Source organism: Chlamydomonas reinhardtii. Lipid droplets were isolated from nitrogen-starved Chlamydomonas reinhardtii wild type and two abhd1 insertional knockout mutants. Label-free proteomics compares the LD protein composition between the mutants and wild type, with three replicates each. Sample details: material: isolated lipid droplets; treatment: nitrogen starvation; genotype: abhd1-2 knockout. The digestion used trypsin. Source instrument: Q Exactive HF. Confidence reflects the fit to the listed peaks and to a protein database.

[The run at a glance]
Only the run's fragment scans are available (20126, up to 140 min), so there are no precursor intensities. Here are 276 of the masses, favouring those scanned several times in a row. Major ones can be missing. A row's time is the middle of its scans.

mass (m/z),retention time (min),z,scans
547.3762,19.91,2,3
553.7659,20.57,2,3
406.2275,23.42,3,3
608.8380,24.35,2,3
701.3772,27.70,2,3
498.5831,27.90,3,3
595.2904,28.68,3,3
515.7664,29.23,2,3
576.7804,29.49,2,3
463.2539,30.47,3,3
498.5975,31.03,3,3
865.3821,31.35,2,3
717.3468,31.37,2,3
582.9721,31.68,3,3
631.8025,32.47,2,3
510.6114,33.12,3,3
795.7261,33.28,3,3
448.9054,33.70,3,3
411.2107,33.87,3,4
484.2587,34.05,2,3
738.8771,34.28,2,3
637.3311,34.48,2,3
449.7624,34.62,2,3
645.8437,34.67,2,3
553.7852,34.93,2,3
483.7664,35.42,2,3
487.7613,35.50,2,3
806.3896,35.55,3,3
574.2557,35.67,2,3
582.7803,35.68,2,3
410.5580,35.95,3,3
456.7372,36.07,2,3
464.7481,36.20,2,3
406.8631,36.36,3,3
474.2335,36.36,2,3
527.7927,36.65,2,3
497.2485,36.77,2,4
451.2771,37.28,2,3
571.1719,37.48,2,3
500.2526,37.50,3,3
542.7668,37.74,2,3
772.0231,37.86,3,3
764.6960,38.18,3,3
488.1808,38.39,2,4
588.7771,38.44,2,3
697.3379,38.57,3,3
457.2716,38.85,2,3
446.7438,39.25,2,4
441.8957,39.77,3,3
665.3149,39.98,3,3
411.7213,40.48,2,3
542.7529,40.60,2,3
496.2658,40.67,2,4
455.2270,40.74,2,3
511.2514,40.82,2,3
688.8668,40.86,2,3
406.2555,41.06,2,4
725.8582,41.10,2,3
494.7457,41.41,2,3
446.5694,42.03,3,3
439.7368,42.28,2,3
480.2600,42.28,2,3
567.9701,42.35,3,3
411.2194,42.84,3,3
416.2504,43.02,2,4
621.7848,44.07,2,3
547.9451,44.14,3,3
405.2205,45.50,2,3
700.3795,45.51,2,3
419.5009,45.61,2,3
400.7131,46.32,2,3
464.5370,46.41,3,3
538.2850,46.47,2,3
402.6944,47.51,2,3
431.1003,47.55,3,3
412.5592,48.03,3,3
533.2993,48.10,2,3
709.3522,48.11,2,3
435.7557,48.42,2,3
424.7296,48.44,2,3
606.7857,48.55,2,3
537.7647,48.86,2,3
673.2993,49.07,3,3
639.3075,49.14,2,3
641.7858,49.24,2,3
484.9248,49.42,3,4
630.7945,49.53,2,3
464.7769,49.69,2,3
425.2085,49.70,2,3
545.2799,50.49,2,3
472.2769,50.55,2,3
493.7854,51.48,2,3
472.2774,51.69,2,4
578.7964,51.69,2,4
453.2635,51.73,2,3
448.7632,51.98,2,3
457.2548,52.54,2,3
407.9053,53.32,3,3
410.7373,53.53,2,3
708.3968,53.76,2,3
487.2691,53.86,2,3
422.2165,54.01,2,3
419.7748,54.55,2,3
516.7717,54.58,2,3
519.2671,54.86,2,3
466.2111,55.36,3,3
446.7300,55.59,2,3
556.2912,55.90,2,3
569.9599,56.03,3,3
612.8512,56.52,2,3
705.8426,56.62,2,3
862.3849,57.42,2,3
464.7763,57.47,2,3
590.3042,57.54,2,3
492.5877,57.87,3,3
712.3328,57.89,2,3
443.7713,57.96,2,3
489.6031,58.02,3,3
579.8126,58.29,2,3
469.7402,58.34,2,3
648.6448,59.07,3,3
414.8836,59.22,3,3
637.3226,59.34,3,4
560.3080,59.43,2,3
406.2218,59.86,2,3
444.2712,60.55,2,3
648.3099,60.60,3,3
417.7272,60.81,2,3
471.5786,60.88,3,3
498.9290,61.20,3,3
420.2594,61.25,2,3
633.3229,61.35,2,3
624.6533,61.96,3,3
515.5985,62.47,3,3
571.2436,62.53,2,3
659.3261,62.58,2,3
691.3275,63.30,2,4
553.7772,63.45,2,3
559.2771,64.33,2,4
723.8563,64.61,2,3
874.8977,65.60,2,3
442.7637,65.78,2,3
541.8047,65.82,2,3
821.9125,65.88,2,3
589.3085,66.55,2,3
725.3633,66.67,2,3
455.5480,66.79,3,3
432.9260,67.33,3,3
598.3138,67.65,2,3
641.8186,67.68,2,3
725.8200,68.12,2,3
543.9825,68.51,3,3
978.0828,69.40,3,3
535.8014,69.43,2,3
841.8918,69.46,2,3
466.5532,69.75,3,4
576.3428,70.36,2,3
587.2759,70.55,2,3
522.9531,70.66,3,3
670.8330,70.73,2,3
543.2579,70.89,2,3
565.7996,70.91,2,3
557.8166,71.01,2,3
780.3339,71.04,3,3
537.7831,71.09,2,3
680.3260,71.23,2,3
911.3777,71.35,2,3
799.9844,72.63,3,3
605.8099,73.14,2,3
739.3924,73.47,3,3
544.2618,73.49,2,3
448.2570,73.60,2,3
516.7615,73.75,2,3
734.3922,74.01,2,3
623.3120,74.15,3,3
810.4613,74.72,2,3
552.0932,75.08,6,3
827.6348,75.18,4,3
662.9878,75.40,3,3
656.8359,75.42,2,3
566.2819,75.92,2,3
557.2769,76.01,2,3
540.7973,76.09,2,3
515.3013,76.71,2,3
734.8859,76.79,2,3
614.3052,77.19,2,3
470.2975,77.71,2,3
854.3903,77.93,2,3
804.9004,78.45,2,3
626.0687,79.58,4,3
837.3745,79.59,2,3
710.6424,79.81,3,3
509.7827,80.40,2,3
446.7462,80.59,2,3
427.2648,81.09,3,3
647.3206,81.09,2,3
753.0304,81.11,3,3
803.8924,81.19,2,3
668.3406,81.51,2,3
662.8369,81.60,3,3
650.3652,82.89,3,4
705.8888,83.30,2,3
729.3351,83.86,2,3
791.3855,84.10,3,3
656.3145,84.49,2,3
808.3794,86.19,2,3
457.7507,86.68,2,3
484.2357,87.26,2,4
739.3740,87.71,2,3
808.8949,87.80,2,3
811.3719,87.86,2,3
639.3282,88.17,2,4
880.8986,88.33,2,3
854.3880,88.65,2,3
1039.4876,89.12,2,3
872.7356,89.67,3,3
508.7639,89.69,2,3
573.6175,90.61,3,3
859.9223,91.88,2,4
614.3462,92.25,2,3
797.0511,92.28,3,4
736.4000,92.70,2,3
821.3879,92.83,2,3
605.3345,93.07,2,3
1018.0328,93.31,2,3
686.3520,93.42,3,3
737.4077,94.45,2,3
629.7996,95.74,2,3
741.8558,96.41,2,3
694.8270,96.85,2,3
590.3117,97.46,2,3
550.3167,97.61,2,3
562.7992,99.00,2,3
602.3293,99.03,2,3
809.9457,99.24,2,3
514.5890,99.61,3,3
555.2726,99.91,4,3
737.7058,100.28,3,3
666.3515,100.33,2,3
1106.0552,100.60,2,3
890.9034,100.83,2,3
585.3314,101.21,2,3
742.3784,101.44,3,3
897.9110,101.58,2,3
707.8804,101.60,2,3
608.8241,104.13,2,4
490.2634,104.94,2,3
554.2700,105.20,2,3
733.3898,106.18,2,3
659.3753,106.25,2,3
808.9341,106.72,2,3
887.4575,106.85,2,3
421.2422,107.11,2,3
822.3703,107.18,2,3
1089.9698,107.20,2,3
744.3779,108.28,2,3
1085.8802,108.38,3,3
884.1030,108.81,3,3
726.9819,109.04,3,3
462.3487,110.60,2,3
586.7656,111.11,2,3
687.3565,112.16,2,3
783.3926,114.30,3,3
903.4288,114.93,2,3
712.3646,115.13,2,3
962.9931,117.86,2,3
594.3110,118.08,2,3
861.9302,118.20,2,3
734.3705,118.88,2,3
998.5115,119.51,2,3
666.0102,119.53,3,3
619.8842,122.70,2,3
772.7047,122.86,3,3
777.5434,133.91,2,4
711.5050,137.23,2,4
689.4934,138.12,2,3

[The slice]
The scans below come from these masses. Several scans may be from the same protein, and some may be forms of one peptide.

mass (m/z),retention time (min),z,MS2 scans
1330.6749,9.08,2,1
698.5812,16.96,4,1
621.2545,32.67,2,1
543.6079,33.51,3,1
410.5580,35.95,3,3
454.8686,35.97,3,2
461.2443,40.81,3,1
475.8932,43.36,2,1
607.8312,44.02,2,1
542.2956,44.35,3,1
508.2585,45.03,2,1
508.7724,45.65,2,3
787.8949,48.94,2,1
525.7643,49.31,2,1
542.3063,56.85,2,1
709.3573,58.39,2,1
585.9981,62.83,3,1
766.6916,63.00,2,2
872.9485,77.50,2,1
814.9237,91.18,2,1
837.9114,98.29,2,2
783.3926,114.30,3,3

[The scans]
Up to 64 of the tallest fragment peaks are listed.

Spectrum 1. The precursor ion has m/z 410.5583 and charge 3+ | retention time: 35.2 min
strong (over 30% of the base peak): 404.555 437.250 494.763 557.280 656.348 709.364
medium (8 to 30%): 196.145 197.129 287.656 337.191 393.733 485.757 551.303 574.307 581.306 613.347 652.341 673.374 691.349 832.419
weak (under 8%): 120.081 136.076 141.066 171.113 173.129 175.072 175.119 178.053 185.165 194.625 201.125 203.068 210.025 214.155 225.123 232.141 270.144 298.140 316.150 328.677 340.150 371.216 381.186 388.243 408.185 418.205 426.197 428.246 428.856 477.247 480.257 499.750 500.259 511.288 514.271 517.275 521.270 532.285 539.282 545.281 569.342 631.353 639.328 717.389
Peaks accounted for:
| m/z | ion |
|---|---|
| 175.12 | y1 |
| 232.14 | y2 |
| 388.24 | y3 |
| 194.63 | y3++ |
| 574.31 | y5 |
| 287.66 | y5++ |
| 673.37 | y6 |
| 337.19 | y6++ |
| 393.73 | y7++ |
| 437.25 | y8++ |
| 494.76 | y9++ |
| 551.30 | y10++ |
| 371.22 | y3-NH3 |
| 500.26 | y4-NH3 |
| 557.28 | y5-NH3 |
| 656.35 | y6-NH3 |
| 328.68 | y6-NH3++ |
| 428.25 | y8-H2O++ |
| 485.76 | y9-H2O++ |
| 225.12 | b2-NH3 |
| 340.15 | b3-NH3 |
| 426.20 | b4-H2O |
| 539.28 | b5-H2O |
| 214.16 | a2 |
| 404.56 | p-H2O+++ |
| 173.13 | int(SI-CO) |
| 175.07 | int(DS-CO) |
| 201.13 | int(SI) |
| 203.07 | int(DS) |
| 298.14 | int(LDS-H2O) |
| 316.15 | int(LDS) |
Suggested sequence: QLDSIVGERGR
Estimated confidence: 99%
From: Keratin, type II cytoskeletal 5 (KRT5, P13647, Homo sapiens) (or a close relative), a common contaminant

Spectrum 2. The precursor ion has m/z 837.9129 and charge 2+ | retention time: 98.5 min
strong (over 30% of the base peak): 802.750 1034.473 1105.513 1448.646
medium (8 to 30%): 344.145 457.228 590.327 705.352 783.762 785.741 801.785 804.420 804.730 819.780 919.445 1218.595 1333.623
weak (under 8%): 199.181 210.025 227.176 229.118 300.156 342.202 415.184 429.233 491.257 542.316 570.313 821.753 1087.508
Peaks accounted for:
| m/z | ion |
|---|---|
| 491.26 | y4 |
| 590.33 | y5 |
| 705.35 | y6 |
| 804.42 | y7 |
| 919.45 | y8 |
| 1034.47 | y9 |
| 1105.51 | y10 |
| 1218.60 | y11 |
| 1333.62 | y12 |
| 1448.65 | y13 |
| 227.18 | b2 |
| 342.20 | b3 |
| 457.23 | b4 |
| 570.31 | b5 |
| 1087.51 | y10-H2O |
| 199.18 | a2 |
| 429.23 | a4 |
| 542.32 | a5 |
| 229.12 | int(LD) |
| 300.16 | int(DLA) |
| 344.15 | int(LDD) |
| 415.18 | int(DDLA) |
Suggested sequence: LLDDLADDVDVTQSR
Estimated confidence: 99%
From: Uncharacterized protein (CHLRE_17g709350v5, A8IR64)

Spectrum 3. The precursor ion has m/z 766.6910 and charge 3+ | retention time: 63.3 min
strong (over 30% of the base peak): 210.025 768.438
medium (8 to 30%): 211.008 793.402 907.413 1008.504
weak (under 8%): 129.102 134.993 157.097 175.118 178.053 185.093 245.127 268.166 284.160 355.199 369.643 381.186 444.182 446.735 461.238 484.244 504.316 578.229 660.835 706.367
Peaks accounted for:
| m/z | ion |
|---|---|
| 504.32 | y5 |
| 706.37 | y7 |
| 793.40 | y8 |
| 461.24 | y9++ |
| 1008.50 | y10 |
| 907.41 | y17++ |
| 185.09 | b2 |
| 284.16 | b3 |
| 355.20 | b4 |
| 484.24 | b5 |
| 129.10 | y1-H2O |
| 157.10 | a2 |
| 268.17 | int(PVA) |
| 578.23 | int(PFAM(+15.99)D) |
Suggested sequence: SPVAEPFAM(+15.99)DVESQSSDGAKTK isolated at M+1
Estimated confidence: 90%
From: GPR1/FUN34/yaaH family protein (CHLRE_17g700750v5, A8IQG4)

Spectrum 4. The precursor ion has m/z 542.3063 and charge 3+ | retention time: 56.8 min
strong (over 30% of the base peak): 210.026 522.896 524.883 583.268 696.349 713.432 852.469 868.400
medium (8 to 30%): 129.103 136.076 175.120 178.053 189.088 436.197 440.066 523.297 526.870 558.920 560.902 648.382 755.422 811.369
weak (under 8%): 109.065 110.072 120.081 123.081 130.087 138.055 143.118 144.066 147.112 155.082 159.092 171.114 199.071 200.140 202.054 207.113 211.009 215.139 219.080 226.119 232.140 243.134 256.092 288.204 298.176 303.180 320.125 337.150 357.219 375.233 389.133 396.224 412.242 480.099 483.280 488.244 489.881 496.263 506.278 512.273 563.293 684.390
Peaks accounted for:
| m/z | ion |
|---|---|
| 175.12 | y1 |
| 232.14 | y2 |
| 303.18 | y3 |
| 684.39 | y8 |
| 755.42 | y9 |
| 852.47 | y10 |
| 483.28 | y11++ |
| 219.08 | b2 |
| 155.08 | b2-CH4SO |
| 396.22 | b5-CH4SO |
Suggested sequence: AM(+15.99)VAAAKLPAGGGPLAGR isolated at M+1
Estimated confidence: 45%
Could also be: another sequence or form (55%)
From: NAD-dependent epimerase/dehydratase domain-containing protein (CHLRE_16g650000v5, A8J9I9), if the peptide is right

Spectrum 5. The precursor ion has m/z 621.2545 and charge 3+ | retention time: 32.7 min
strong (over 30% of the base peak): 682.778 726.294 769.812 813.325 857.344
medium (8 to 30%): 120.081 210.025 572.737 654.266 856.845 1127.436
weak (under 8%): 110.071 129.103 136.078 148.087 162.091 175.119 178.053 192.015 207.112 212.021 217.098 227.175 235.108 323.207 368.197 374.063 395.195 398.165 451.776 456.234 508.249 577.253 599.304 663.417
Peaks accounted for: -
Suggested sequence: unknown

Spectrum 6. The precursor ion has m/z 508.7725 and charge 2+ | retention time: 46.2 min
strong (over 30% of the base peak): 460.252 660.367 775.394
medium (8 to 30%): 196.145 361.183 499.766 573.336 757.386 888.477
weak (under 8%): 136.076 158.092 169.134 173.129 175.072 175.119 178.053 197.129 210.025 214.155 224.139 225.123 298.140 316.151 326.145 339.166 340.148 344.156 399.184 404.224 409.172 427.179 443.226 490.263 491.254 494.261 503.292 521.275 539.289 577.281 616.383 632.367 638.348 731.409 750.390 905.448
Compared with scan 1, this peptide measures about 213.12 Da lighter. Shared peaks include scan 1's y1. Shifted by that mass: that scan's y5 to 361.18 (y3 here), y6 to 460.25 (y4 here).
Peaks accounted for:
| m/z | ion |
|---|---|
| 175.12 | y1 |
| 361.18 | y3 |
| 460.25 | y4 |
| 573.34 | y5 |
| 660.37 | y6 |
| 775.39 | y7 |
| 888.48 | y8 |
| 158.09 | y1-NH3 |
| 344.16 | y3-NH3 |
| 443.23 | y4-NH3 |
| 757.39 | y7-H2O |
| 224.14 | b2-H2O |
| 225.12 | b2-NH3 |
| 339.17 | b3-H2O |
| 340.15 | b3-NH3 |
| 427.18 | b4-NH3 |
| 638.35 | b6-H2O |
| 214.16 | a2 |
| 499.77 | p-H2O++ |
| 298.14 | int(LDS-H2O) |
| 316.15 | int(LDS) |
Suggested sequence: QLDSIVGER
Estimated confidence: 99%
From: Keratin, type II cytoskeletal 5 (KRT5, P13647, Homo sapiens) (or a close relative), a common contaminant

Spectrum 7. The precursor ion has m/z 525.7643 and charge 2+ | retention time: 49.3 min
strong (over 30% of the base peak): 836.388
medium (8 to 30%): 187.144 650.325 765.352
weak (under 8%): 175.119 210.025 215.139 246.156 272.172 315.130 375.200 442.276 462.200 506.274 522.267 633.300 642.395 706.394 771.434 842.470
Peaks accounted for:
| m/z | ion |
|---|---|
| 175.12 | y1 |
| 246.16 | y2 |
| 375.20 | y3 |
| 522.27 | y4 |
| 650.33 | y5 |
| 765.35 | y6 |
| 836.39 | y7 |
| 215.14 | b2 |
| 633.30 | y5-NH3 |
| 187.14 | a2 |
| 315.13 | int(ADQ) |
| 462.20 | int(ADQF) |
Suggested sequence: TIADQFEAR
Estimated confidence: 99%
From: Ribosomal protein L19 (CHLRE_02g075700v5, A8IA18)

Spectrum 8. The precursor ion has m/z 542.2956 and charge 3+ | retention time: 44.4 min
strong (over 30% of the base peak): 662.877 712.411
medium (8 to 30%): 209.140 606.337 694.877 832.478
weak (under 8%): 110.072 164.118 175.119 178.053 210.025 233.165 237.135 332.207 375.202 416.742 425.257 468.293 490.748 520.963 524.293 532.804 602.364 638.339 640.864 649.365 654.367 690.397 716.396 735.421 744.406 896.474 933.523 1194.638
Peaks accounted for:
| m/z | ion |
|---|---|
| 175.12 | y1 |
| 638.34 | y10++ |
| 694.88 | y11++ |
| 744.41 | y12++ |
| 237.14 | b2 |
| 468.29 | y4-CH4SO |
| 896.47 | y7-NH3 |
| 606.34 | y10-CH4SO++ |
| 662.88 | y11-CH4SO++ |
| 712.41 | y12-CH4SO++ |
| 332.21 | b3-H2O |
| 209.14 | a2 |
| 520.96 | p-CH4SO+++ |
| 110.07 | immonium H |
Suggested sequence: HVIFNTPQRPLM(+15.99)R
Estimated confidence: 90%
From: L-amino acid oxidase catalytic subunit M[alpha] (LAO1, O04923)

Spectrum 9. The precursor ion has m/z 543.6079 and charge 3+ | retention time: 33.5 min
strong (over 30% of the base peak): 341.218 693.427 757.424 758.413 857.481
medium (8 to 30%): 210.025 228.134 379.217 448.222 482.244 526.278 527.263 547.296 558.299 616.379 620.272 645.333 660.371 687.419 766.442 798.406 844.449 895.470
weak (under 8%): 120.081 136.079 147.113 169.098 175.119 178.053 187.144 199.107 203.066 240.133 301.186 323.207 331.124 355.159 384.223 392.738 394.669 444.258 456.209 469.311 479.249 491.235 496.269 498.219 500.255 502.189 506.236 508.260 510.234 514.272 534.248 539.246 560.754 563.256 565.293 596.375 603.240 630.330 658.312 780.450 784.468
Peaks accounted for:
| m/z | ion |
|---|---|
| 147.11 | y1 |
| 341.22 | y3 |
| 469.31 | y4 |
| 616.38 | y5 |
| 687.42 | y6 |
| 784.47 | y7 |
| 392.74 | y7++ |
| 199.11 | b2 |
| 456.21 | b4 |
| 603.24 | b5 |
| 323.21 | y3-H2O |
| 384.22 | y7-NH3++ |
| 539.25 | b5-CH4SO |
| 120.08 | immonium F |
Suggested sequence: TPEQM(+15.99)QGGPAFKPPK
Estimated confidence: 99%
From: Uncharacterized protein (CHLRE_17g704550v5, A8IPU0)
Probably co-isolated: AGDSPLVM(+15.99)GPK (2+), giving y3 301.19, b4 331.12, y4 448.22, y6 660.37, y7 757.42

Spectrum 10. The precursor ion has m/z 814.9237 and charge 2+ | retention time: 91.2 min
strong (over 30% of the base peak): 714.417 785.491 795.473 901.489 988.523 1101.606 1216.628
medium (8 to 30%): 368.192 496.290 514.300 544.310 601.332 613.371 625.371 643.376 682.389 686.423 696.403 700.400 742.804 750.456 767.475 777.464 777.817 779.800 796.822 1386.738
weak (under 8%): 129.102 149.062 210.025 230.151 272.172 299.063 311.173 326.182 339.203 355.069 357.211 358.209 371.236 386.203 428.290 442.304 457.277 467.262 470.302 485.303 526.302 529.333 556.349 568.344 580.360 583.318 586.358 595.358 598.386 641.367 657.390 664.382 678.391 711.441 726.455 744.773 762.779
Peaks accounted for:
| m/z | ion |
|---|---|
| 272.17 | y2 |
| 371.24 | y3 |
| 641.37 | y6 |
| 901.49 | y8 |
| 988.52 | y9 |
| 1101.61 | y10 |
| 1216.63 | y11 |
| 1386.74 | y13 |
Suggested sequence: GGQGLDISPYNGVVPR
Estimated confidence: 99%
From: L-amino acid oxidase catalytic subunit M[alpha] (LAO1, O04923)

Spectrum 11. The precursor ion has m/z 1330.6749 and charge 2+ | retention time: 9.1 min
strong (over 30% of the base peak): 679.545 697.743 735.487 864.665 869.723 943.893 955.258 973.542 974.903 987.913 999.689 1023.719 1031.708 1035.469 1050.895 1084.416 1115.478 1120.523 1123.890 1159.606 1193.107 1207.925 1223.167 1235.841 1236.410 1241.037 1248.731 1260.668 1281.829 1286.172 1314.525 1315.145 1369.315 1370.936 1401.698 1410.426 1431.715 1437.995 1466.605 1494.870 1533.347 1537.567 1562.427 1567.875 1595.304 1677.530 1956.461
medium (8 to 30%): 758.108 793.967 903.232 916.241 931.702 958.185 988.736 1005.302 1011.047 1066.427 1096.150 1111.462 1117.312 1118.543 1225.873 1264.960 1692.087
Peaks accounted for: -
Suggested sequence: no reliable match

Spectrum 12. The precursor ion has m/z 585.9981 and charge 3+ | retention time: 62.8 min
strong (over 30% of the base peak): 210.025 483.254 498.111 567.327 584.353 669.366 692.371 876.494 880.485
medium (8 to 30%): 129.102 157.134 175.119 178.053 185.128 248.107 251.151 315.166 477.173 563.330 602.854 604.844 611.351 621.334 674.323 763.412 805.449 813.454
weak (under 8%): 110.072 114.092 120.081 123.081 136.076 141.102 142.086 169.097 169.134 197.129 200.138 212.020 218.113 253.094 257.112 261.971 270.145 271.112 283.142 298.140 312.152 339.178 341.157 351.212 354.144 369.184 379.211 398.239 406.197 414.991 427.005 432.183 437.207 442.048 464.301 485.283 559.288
Peaks accounted for:
| m/z | ion |
|---|---|
| 218.11 | y2 |
| 315.17 | y3 |
| 483.25 | y5 |
| 611.35 | y6 |
| 880.49 | y9 |
| 185.13 | b2 |
| 563.33 | b6 |
| 805.45 | b8 |
| 876.49 | b9 |
| 298.14 | y3-NH3 |
| 157.13 | a2 |
| 270.15 | int(PAT) |
| 379.21 | int(AGLH) |
| 398.24 | int(PATK) |
| 110.07 | immonium H |
Suggested sequence: LAAGLHLEAPATKPAPAQ
Estimated confidence: 90%
From: Ribosomal protein L19 (CHLRE_02g075700v5, A8IA18)

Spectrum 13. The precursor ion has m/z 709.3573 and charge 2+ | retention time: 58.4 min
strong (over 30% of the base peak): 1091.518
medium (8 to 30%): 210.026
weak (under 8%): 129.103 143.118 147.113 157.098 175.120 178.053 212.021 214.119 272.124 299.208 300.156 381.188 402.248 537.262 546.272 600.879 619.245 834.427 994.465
Peaks accounted for:
| m/z | ion |
|---|---|
| 175.12 | y1 |
| 402.25 | y4 |
| 834.43 | y8 |
| 994.47 | y9 |
| 1091.52 | y10 |
| 157.10 | b2 |
| 214.12 | b3 |
| 537.26 | y10-H2O++ |
| 129.10 | a2 |
| 300.16 | int(EAV) |
Suggested sequence: GVGLPC(+57.02)TTTEAVGR
Estimated confidence: 99%
From: NAD-dependent epimerase/dehydratase domain-containing protein (CHLRE_16g650000v5, A8J9I9)

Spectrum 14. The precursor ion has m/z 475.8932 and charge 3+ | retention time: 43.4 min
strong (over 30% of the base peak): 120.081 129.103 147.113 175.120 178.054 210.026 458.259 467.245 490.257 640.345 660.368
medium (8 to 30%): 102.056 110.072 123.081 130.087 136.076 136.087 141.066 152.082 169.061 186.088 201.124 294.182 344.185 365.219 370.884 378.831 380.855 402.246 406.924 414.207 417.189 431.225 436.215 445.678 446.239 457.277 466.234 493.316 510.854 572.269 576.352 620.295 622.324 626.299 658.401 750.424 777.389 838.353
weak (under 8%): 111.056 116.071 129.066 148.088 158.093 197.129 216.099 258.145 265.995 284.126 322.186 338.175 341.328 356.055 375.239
Peaks accounted for:
| m/z | ion |
|---|---|
| 147.11 | y1 |
| 294.18 | y2 |
| 365.22 | y3 |
| 493.32 | y4 |
| 640.35 | y5 |
| 186.09 | b2 |
| 129.10 | y1-H2O |
| 130.09 | y1-NH3 |
| 576.35 | y5-CH4SO |
| 169.06 | b2-NH3 |
| 158.09 | a2 |
| 102.06 | immonium E |
| 120.08 | immonium F |
Suggested sequence: ANNEEDLM(+15.99)KAFK
Estimated confidence: 90%
From: ATP-grasp domain-containing protein (CHLRE_13g582800v5, A0A2K3D0I5)

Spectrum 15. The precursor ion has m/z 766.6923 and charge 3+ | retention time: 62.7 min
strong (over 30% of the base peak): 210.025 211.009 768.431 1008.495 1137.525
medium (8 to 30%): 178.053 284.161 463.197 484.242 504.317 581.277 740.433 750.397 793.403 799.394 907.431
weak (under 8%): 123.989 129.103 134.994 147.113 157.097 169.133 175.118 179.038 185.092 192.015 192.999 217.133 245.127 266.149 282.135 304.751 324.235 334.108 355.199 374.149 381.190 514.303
Peaks accounted for:
| m/z | ion |
|---|---|
| 147.11 | y1 |
| 504.32 | y5 |
| 793.40 | y8 |
| 1008.50 | y10 |
| 1137.53 | y11 |
| 907.43 | y17++ |
| 185.09 | b2 |
| 284.16 | b3 |
| 355.20 | b4 |
| 484.24 | b5 |
| 799.39 | b8 |
| 129.10 | y1-H2O |
| 266.15 | b3-H2O |
| 157.10 | a2 |
| 334.11 | int(AM(+15.99)D) |
Suggested sequence: SPVAEPFAM(+15.99)DVESQSSDGAKTK isolated at M+1
Estimated confidence: 90%
From: GPR1/FUN34/yaaH family protein (CHLRE_17g700750v5, A8IQG4)

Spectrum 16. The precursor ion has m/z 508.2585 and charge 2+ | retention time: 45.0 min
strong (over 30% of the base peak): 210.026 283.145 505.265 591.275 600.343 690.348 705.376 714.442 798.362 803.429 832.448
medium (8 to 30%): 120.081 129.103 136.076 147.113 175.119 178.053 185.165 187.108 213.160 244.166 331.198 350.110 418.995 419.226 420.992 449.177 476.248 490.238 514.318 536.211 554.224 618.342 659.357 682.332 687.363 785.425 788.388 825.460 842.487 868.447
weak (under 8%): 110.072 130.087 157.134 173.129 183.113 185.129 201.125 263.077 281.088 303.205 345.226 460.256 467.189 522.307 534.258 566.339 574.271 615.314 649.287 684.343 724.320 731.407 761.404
Peaks accounted for:
| m/z | ion |
|---|---|
| 147.11 | y1 |
| 244.17 | y2 |
| 331.20 | y3 |
| 505.27 | y5 |
| 618.34 | y6 |
| 705.38 | y7 |
| 868.45 | y8 |
| 129.10 | y1-H2O |
| 130.09 | y1-NH3 |
| 600.34 | y6-H2O |
| 687.36 | y7-H2O |
| 283.15 | a2 |
| 120.08 | immonium F |
| 136.08 | immonium Y |
Suggested sequence: FYSISSSPK
Estimated confidence: 99%
From: NADPH--hemoprotein reductase (CHLRE_01g039350v5, A0A2K3E7B7)

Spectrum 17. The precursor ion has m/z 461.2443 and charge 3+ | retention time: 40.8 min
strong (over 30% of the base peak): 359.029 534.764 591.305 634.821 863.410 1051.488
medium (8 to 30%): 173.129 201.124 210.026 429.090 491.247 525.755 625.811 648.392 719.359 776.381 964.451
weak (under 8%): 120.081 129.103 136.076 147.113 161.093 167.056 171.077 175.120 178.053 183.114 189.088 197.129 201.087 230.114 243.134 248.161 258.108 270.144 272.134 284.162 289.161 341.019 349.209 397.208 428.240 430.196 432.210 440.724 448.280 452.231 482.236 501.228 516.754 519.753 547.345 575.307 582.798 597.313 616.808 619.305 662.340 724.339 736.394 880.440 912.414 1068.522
Peaks accounted for:
| m/z | ion |
|---|---|
| 175.12 | y1 |
| 289.16 | y2 |
| 397.21 | y7++ |
| 880.44 | y8 |
| 440.72 | y8++ |
| 491.25 | y9++ |
| 1068.52 | y10 |
| 534.76 | y10++ |
| 591.31 | y11++ |
| 634.82 | y12++ |
| 201.12 | b2 |
| 272.13 | y2-NH3 |
| 428.24 | y3-NH3 |
| 575.31 | y4-NH3 |
| 662.34 | y5-NH3 |
| 719.36 | y6-NH3 |
| 776.38 | y7-NH3 |
| 863.41 | y8-NH3 |
| 432.21 | y8-NH3++ |
| 1051.49 | y10-NH3 |
| 525.76 | y10-H2O++ |
| 582.80 | y11-NH3++ |
| 625.81 | y12-H2O++ |
| 183.11 | b2-H2O |
| 173.13 | a2 |
| 161.09 | int(ST-CO) |
| 171.08 | int(ST-H2O) |
| 189.09 | int(ST) |
| 120.08 | immonium F |
Suggested sequence: ISISTSGGSFRNR
Estimated confidence: 99%
From: Keratin, type II cytoskeletal 5 (KRT5, P13647, Homo sapiens) (or a close relative), a common contaminant

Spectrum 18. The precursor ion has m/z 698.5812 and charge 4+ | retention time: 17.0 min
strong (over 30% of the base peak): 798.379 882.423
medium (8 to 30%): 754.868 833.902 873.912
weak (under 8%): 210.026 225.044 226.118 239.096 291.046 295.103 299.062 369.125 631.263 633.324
Peaks accounted for:
| m/z | ion |
|---|---|
| 633.32 | y10++ |
| 754.87 | y13++ |
| 798.38 | y14++ |
| 833.90 | y15++ |
| 882.42 | y16++ |
| 873.91 | y16-NH3++ |
| 226.12 | int(QP) |
Suggested sequence: TAPGAPGSSSSQPASGGEGEPQEEKHRR
Estimated confidence: 60%
Could also be: another sequence or form (40%)
From: DOMON domain-containing protein (CHLRE_03g201300v5, A0A2K3DZF2), if the peptide is right

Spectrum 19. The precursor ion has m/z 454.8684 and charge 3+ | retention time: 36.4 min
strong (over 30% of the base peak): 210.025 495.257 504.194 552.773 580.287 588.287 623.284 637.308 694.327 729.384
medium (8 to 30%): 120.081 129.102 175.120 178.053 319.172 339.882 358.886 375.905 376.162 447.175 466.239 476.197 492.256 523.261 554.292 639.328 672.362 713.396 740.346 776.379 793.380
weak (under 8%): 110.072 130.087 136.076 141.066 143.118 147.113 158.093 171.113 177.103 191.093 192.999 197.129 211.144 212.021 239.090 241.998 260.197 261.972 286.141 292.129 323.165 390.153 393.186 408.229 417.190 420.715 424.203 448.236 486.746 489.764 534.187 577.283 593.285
Peaks accounted for: -
Suggested sequence: no reliable match

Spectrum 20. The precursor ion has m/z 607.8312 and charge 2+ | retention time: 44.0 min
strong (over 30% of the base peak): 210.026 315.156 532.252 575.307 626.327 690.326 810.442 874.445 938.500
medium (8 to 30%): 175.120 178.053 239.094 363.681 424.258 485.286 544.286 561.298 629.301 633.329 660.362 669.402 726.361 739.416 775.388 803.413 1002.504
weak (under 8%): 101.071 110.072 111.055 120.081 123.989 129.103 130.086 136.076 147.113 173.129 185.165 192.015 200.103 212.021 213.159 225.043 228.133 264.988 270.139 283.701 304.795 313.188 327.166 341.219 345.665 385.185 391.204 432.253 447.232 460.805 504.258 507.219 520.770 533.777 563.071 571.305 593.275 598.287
Peaks accounted for:
| m/z | ion |
|---|---|
| 175.12 | y1 |
| 593.28 | y5 |
| 690.33 | y6 |
| 345.67 | y6++ |
| 803.41 | y7 |
| 874.45 | y8 |
| 1002.50 | y9 |
| 213.16 | b2 |
| 341.22 | b3 |
| 626.33 | y6-CH4SO |
| 739.42 | y7-CH4SO |
| 185.17 | a2 |
| 313.19 | int(QAL) |
| 101.07 | immonium Q |
Suggested sequence: LVQALPM(+15.99)SPSR
Estimated confidence: 99%
From: ATP-grasp domain-containing protein (CHLRE_13g582800v5, A0A2K3D0I5)

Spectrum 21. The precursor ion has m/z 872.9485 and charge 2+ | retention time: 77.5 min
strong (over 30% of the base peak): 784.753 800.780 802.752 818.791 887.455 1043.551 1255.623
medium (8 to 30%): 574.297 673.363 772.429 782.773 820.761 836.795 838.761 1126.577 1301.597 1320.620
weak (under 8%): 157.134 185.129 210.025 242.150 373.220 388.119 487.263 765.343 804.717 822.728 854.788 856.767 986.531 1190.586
Peaks accounted for:
| m/z | ion |
|---|---|
| 373.22 | y3 |
| 487.26 | y4 |
| 574.30 | y5 |
| 673.36 | y6 |
| 772.43 | y7 |
| 887.46 | y8 |
| 986.53 | y9 |
| 1043.55 | y10 |
| 1190.59 | y11 |
| 185.13 | b2 |
| 1255.62 | y12-CH4SO |
| 157.13 | a2 |
Suggested sequence: ALLQEM(+15.99)GVDVVSNPTR
Estimated confidence: 99%
From: ATP-grasp domain-containing protein (CHLRE_13g582800v5, A0A2K3D0I5)

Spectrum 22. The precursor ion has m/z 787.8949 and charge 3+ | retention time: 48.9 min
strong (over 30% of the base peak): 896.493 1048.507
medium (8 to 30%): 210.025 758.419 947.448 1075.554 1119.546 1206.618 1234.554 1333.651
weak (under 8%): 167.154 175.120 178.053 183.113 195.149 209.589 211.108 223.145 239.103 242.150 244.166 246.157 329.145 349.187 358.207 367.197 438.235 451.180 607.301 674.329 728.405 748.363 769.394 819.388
Peaks accounted for: -
Suggested sequence: unidentified

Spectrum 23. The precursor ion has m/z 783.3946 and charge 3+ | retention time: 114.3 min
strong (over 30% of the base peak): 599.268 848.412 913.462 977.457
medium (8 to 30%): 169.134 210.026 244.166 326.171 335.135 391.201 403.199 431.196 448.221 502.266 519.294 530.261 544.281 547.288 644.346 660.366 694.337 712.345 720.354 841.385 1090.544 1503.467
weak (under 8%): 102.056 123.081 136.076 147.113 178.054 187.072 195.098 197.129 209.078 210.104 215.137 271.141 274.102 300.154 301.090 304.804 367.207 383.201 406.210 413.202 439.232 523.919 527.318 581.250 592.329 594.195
Peaks accounted for:
| m/z | ion |
|---|---|
| 147.11 | y1 |
| 244.17 | y2 |
| 391.20 | y3 |
| 720.35 | y6 |
| 848.41 | y8 |
| 977.46 | y9 |
| 1090.54 | y10 |
| 271.14 | b3 |
| 547.29 | b5 |
| 660.37 | b6 |
| 527.32 | y5-CH4SO |
| 913.46 | y9-CH4SO |
| 530.26 | b5-NH3 |
| 519.29 | a5 |
| 169.13 | int(PV-CO) |
| 187.07 | int(GE) |
| 197.13 | int(PV) |
| 274.10 | int(ESG) |
| 300.15 | int(GEI) |
| 326.17 | int(PVE) |
| 335.14 | int(GNY) |
| 413.20 | int(PVES) |
| 448.22 | int(GNYL) |
| 599.27 | int(PVESGE) |
| 102.06 | immonium E |
| 136.08 | immonium Y |
Suggested sequence: VGNYLIPVESGEIEGAETVM(+15.99)PK
Estimated confidence: 90%
From: L-amino acid oxidase catalytic subunit M[alpha] (LAO1, O04923)

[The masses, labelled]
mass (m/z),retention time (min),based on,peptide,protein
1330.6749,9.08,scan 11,unknown,-
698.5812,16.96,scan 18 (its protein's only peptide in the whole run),TAPGAPGSSSSQPASGGEGEPQEEKHRR (uncertain),"DOMON domain-containing protein (A0A2K3DZF2), if the peptide is right (rests on one peptide)"
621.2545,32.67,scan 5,unknown,-
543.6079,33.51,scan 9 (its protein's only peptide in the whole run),TPEQM(+15.99)QGGPAFKPPK,Uncharacterized protein (A8IPU0) (rests on one peptide)
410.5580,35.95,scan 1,QLDSIVGERGR,"KRT5 of Homo sapiens (or a close relative), a contaminant"
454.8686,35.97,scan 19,unknown,-
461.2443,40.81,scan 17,ISISTSGGSFRNR,"KRT5 of Homo sapiens (or a close relative), a contaminant"
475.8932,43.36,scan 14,ANNEEDLM(+15.99)KAFK,ATP-grasp domain-containing protein (A0A2K3D0I5)
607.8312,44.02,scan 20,LVQALPM(+15.99)SPSR,ATP-grasp domain-containing protein (A0A2K3D0I5)
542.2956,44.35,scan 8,HVIFNTPQRPLM(+15.99)R,LAO1
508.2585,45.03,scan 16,FYSISSSPK,NADPH--hemoprotein reductase (A0A2K3E7B7)
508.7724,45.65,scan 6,QLDSIVGER,"KRT5 of Homo sapiens (or a close relative), a contaminant"
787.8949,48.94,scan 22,unknown,-
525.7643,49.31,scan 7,TIADQFEAR,Ribosomal protein L19 (A8IA18)
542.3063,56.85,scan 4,AM(+15.99)VAAAKLPAGGGPLAGR isolated at M+1 (only a guess),"NAD-dependent epimerase/dehydratase domain-containing protein (A8J9I9), if the peptide is right"
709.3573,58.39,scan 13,GVGLPC(+57.02)TTTEAVGR,NAD-dependent epimerase/dehydratase domain-containing protein (A8J9I9)
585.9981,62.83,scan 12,LAAGLHLEAPATKPAPAQ,Ribosomal protein L19 (A8IA18)
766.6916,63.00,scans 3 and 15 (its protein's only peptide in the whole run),SPVAEPFAM(+15.99)DVESQSSDGAKTK isolated at M+1,GPR1/FUN34/yaaH family protein (A8IQG4) (rests on one peptide)
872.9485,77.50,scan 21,ALLQEM(+15.99)GVDVVSNPTR,ATP-grasp domain-containing protein (A0A2K3D0I5)
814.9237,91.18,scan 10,GGQGLDISPYNGVVPR,LAO1
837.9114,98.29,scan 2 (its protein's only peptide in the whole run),LLDDLADDVDVTQSR,Uncharacterized protein (A8IR64) (rests on one peptide)
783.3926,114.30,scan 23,VGNYLIPVESGEIEGAETVM(+15.99)PK,LAO1

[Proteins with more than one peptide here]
- Scans 1, 6 and 17: 3 peptides of Keratin, type II cytoskeletal 5 (KRT5, P13647, Homo sapiens), a common contaminant. These scans cover residues 74-86 and 229-239 of its 590 residues.
- Scans 7 and 12: 2 peptides of Ribosomal protein L19 (CHLRE_02g075700v5, A8IA18). These scans cover residues 154-162 and 181-198 of its 200 residues.
- Scans 8, 10 and 23: 3 peptides of L-amino acid oxidase catalytic subunit M[alpha] (LAO1, O04923). These scans cover residues 29-50, 214-226 and 332-347 of its 560 residues.
- Scans 14, 20 and 21: 3 peptides of ATP-grasp domain-containing protein (CHLRE_13g582800v5, A0A2K3D0I5). These scans cover residues 148-174 and 354-365 of its 625 residues.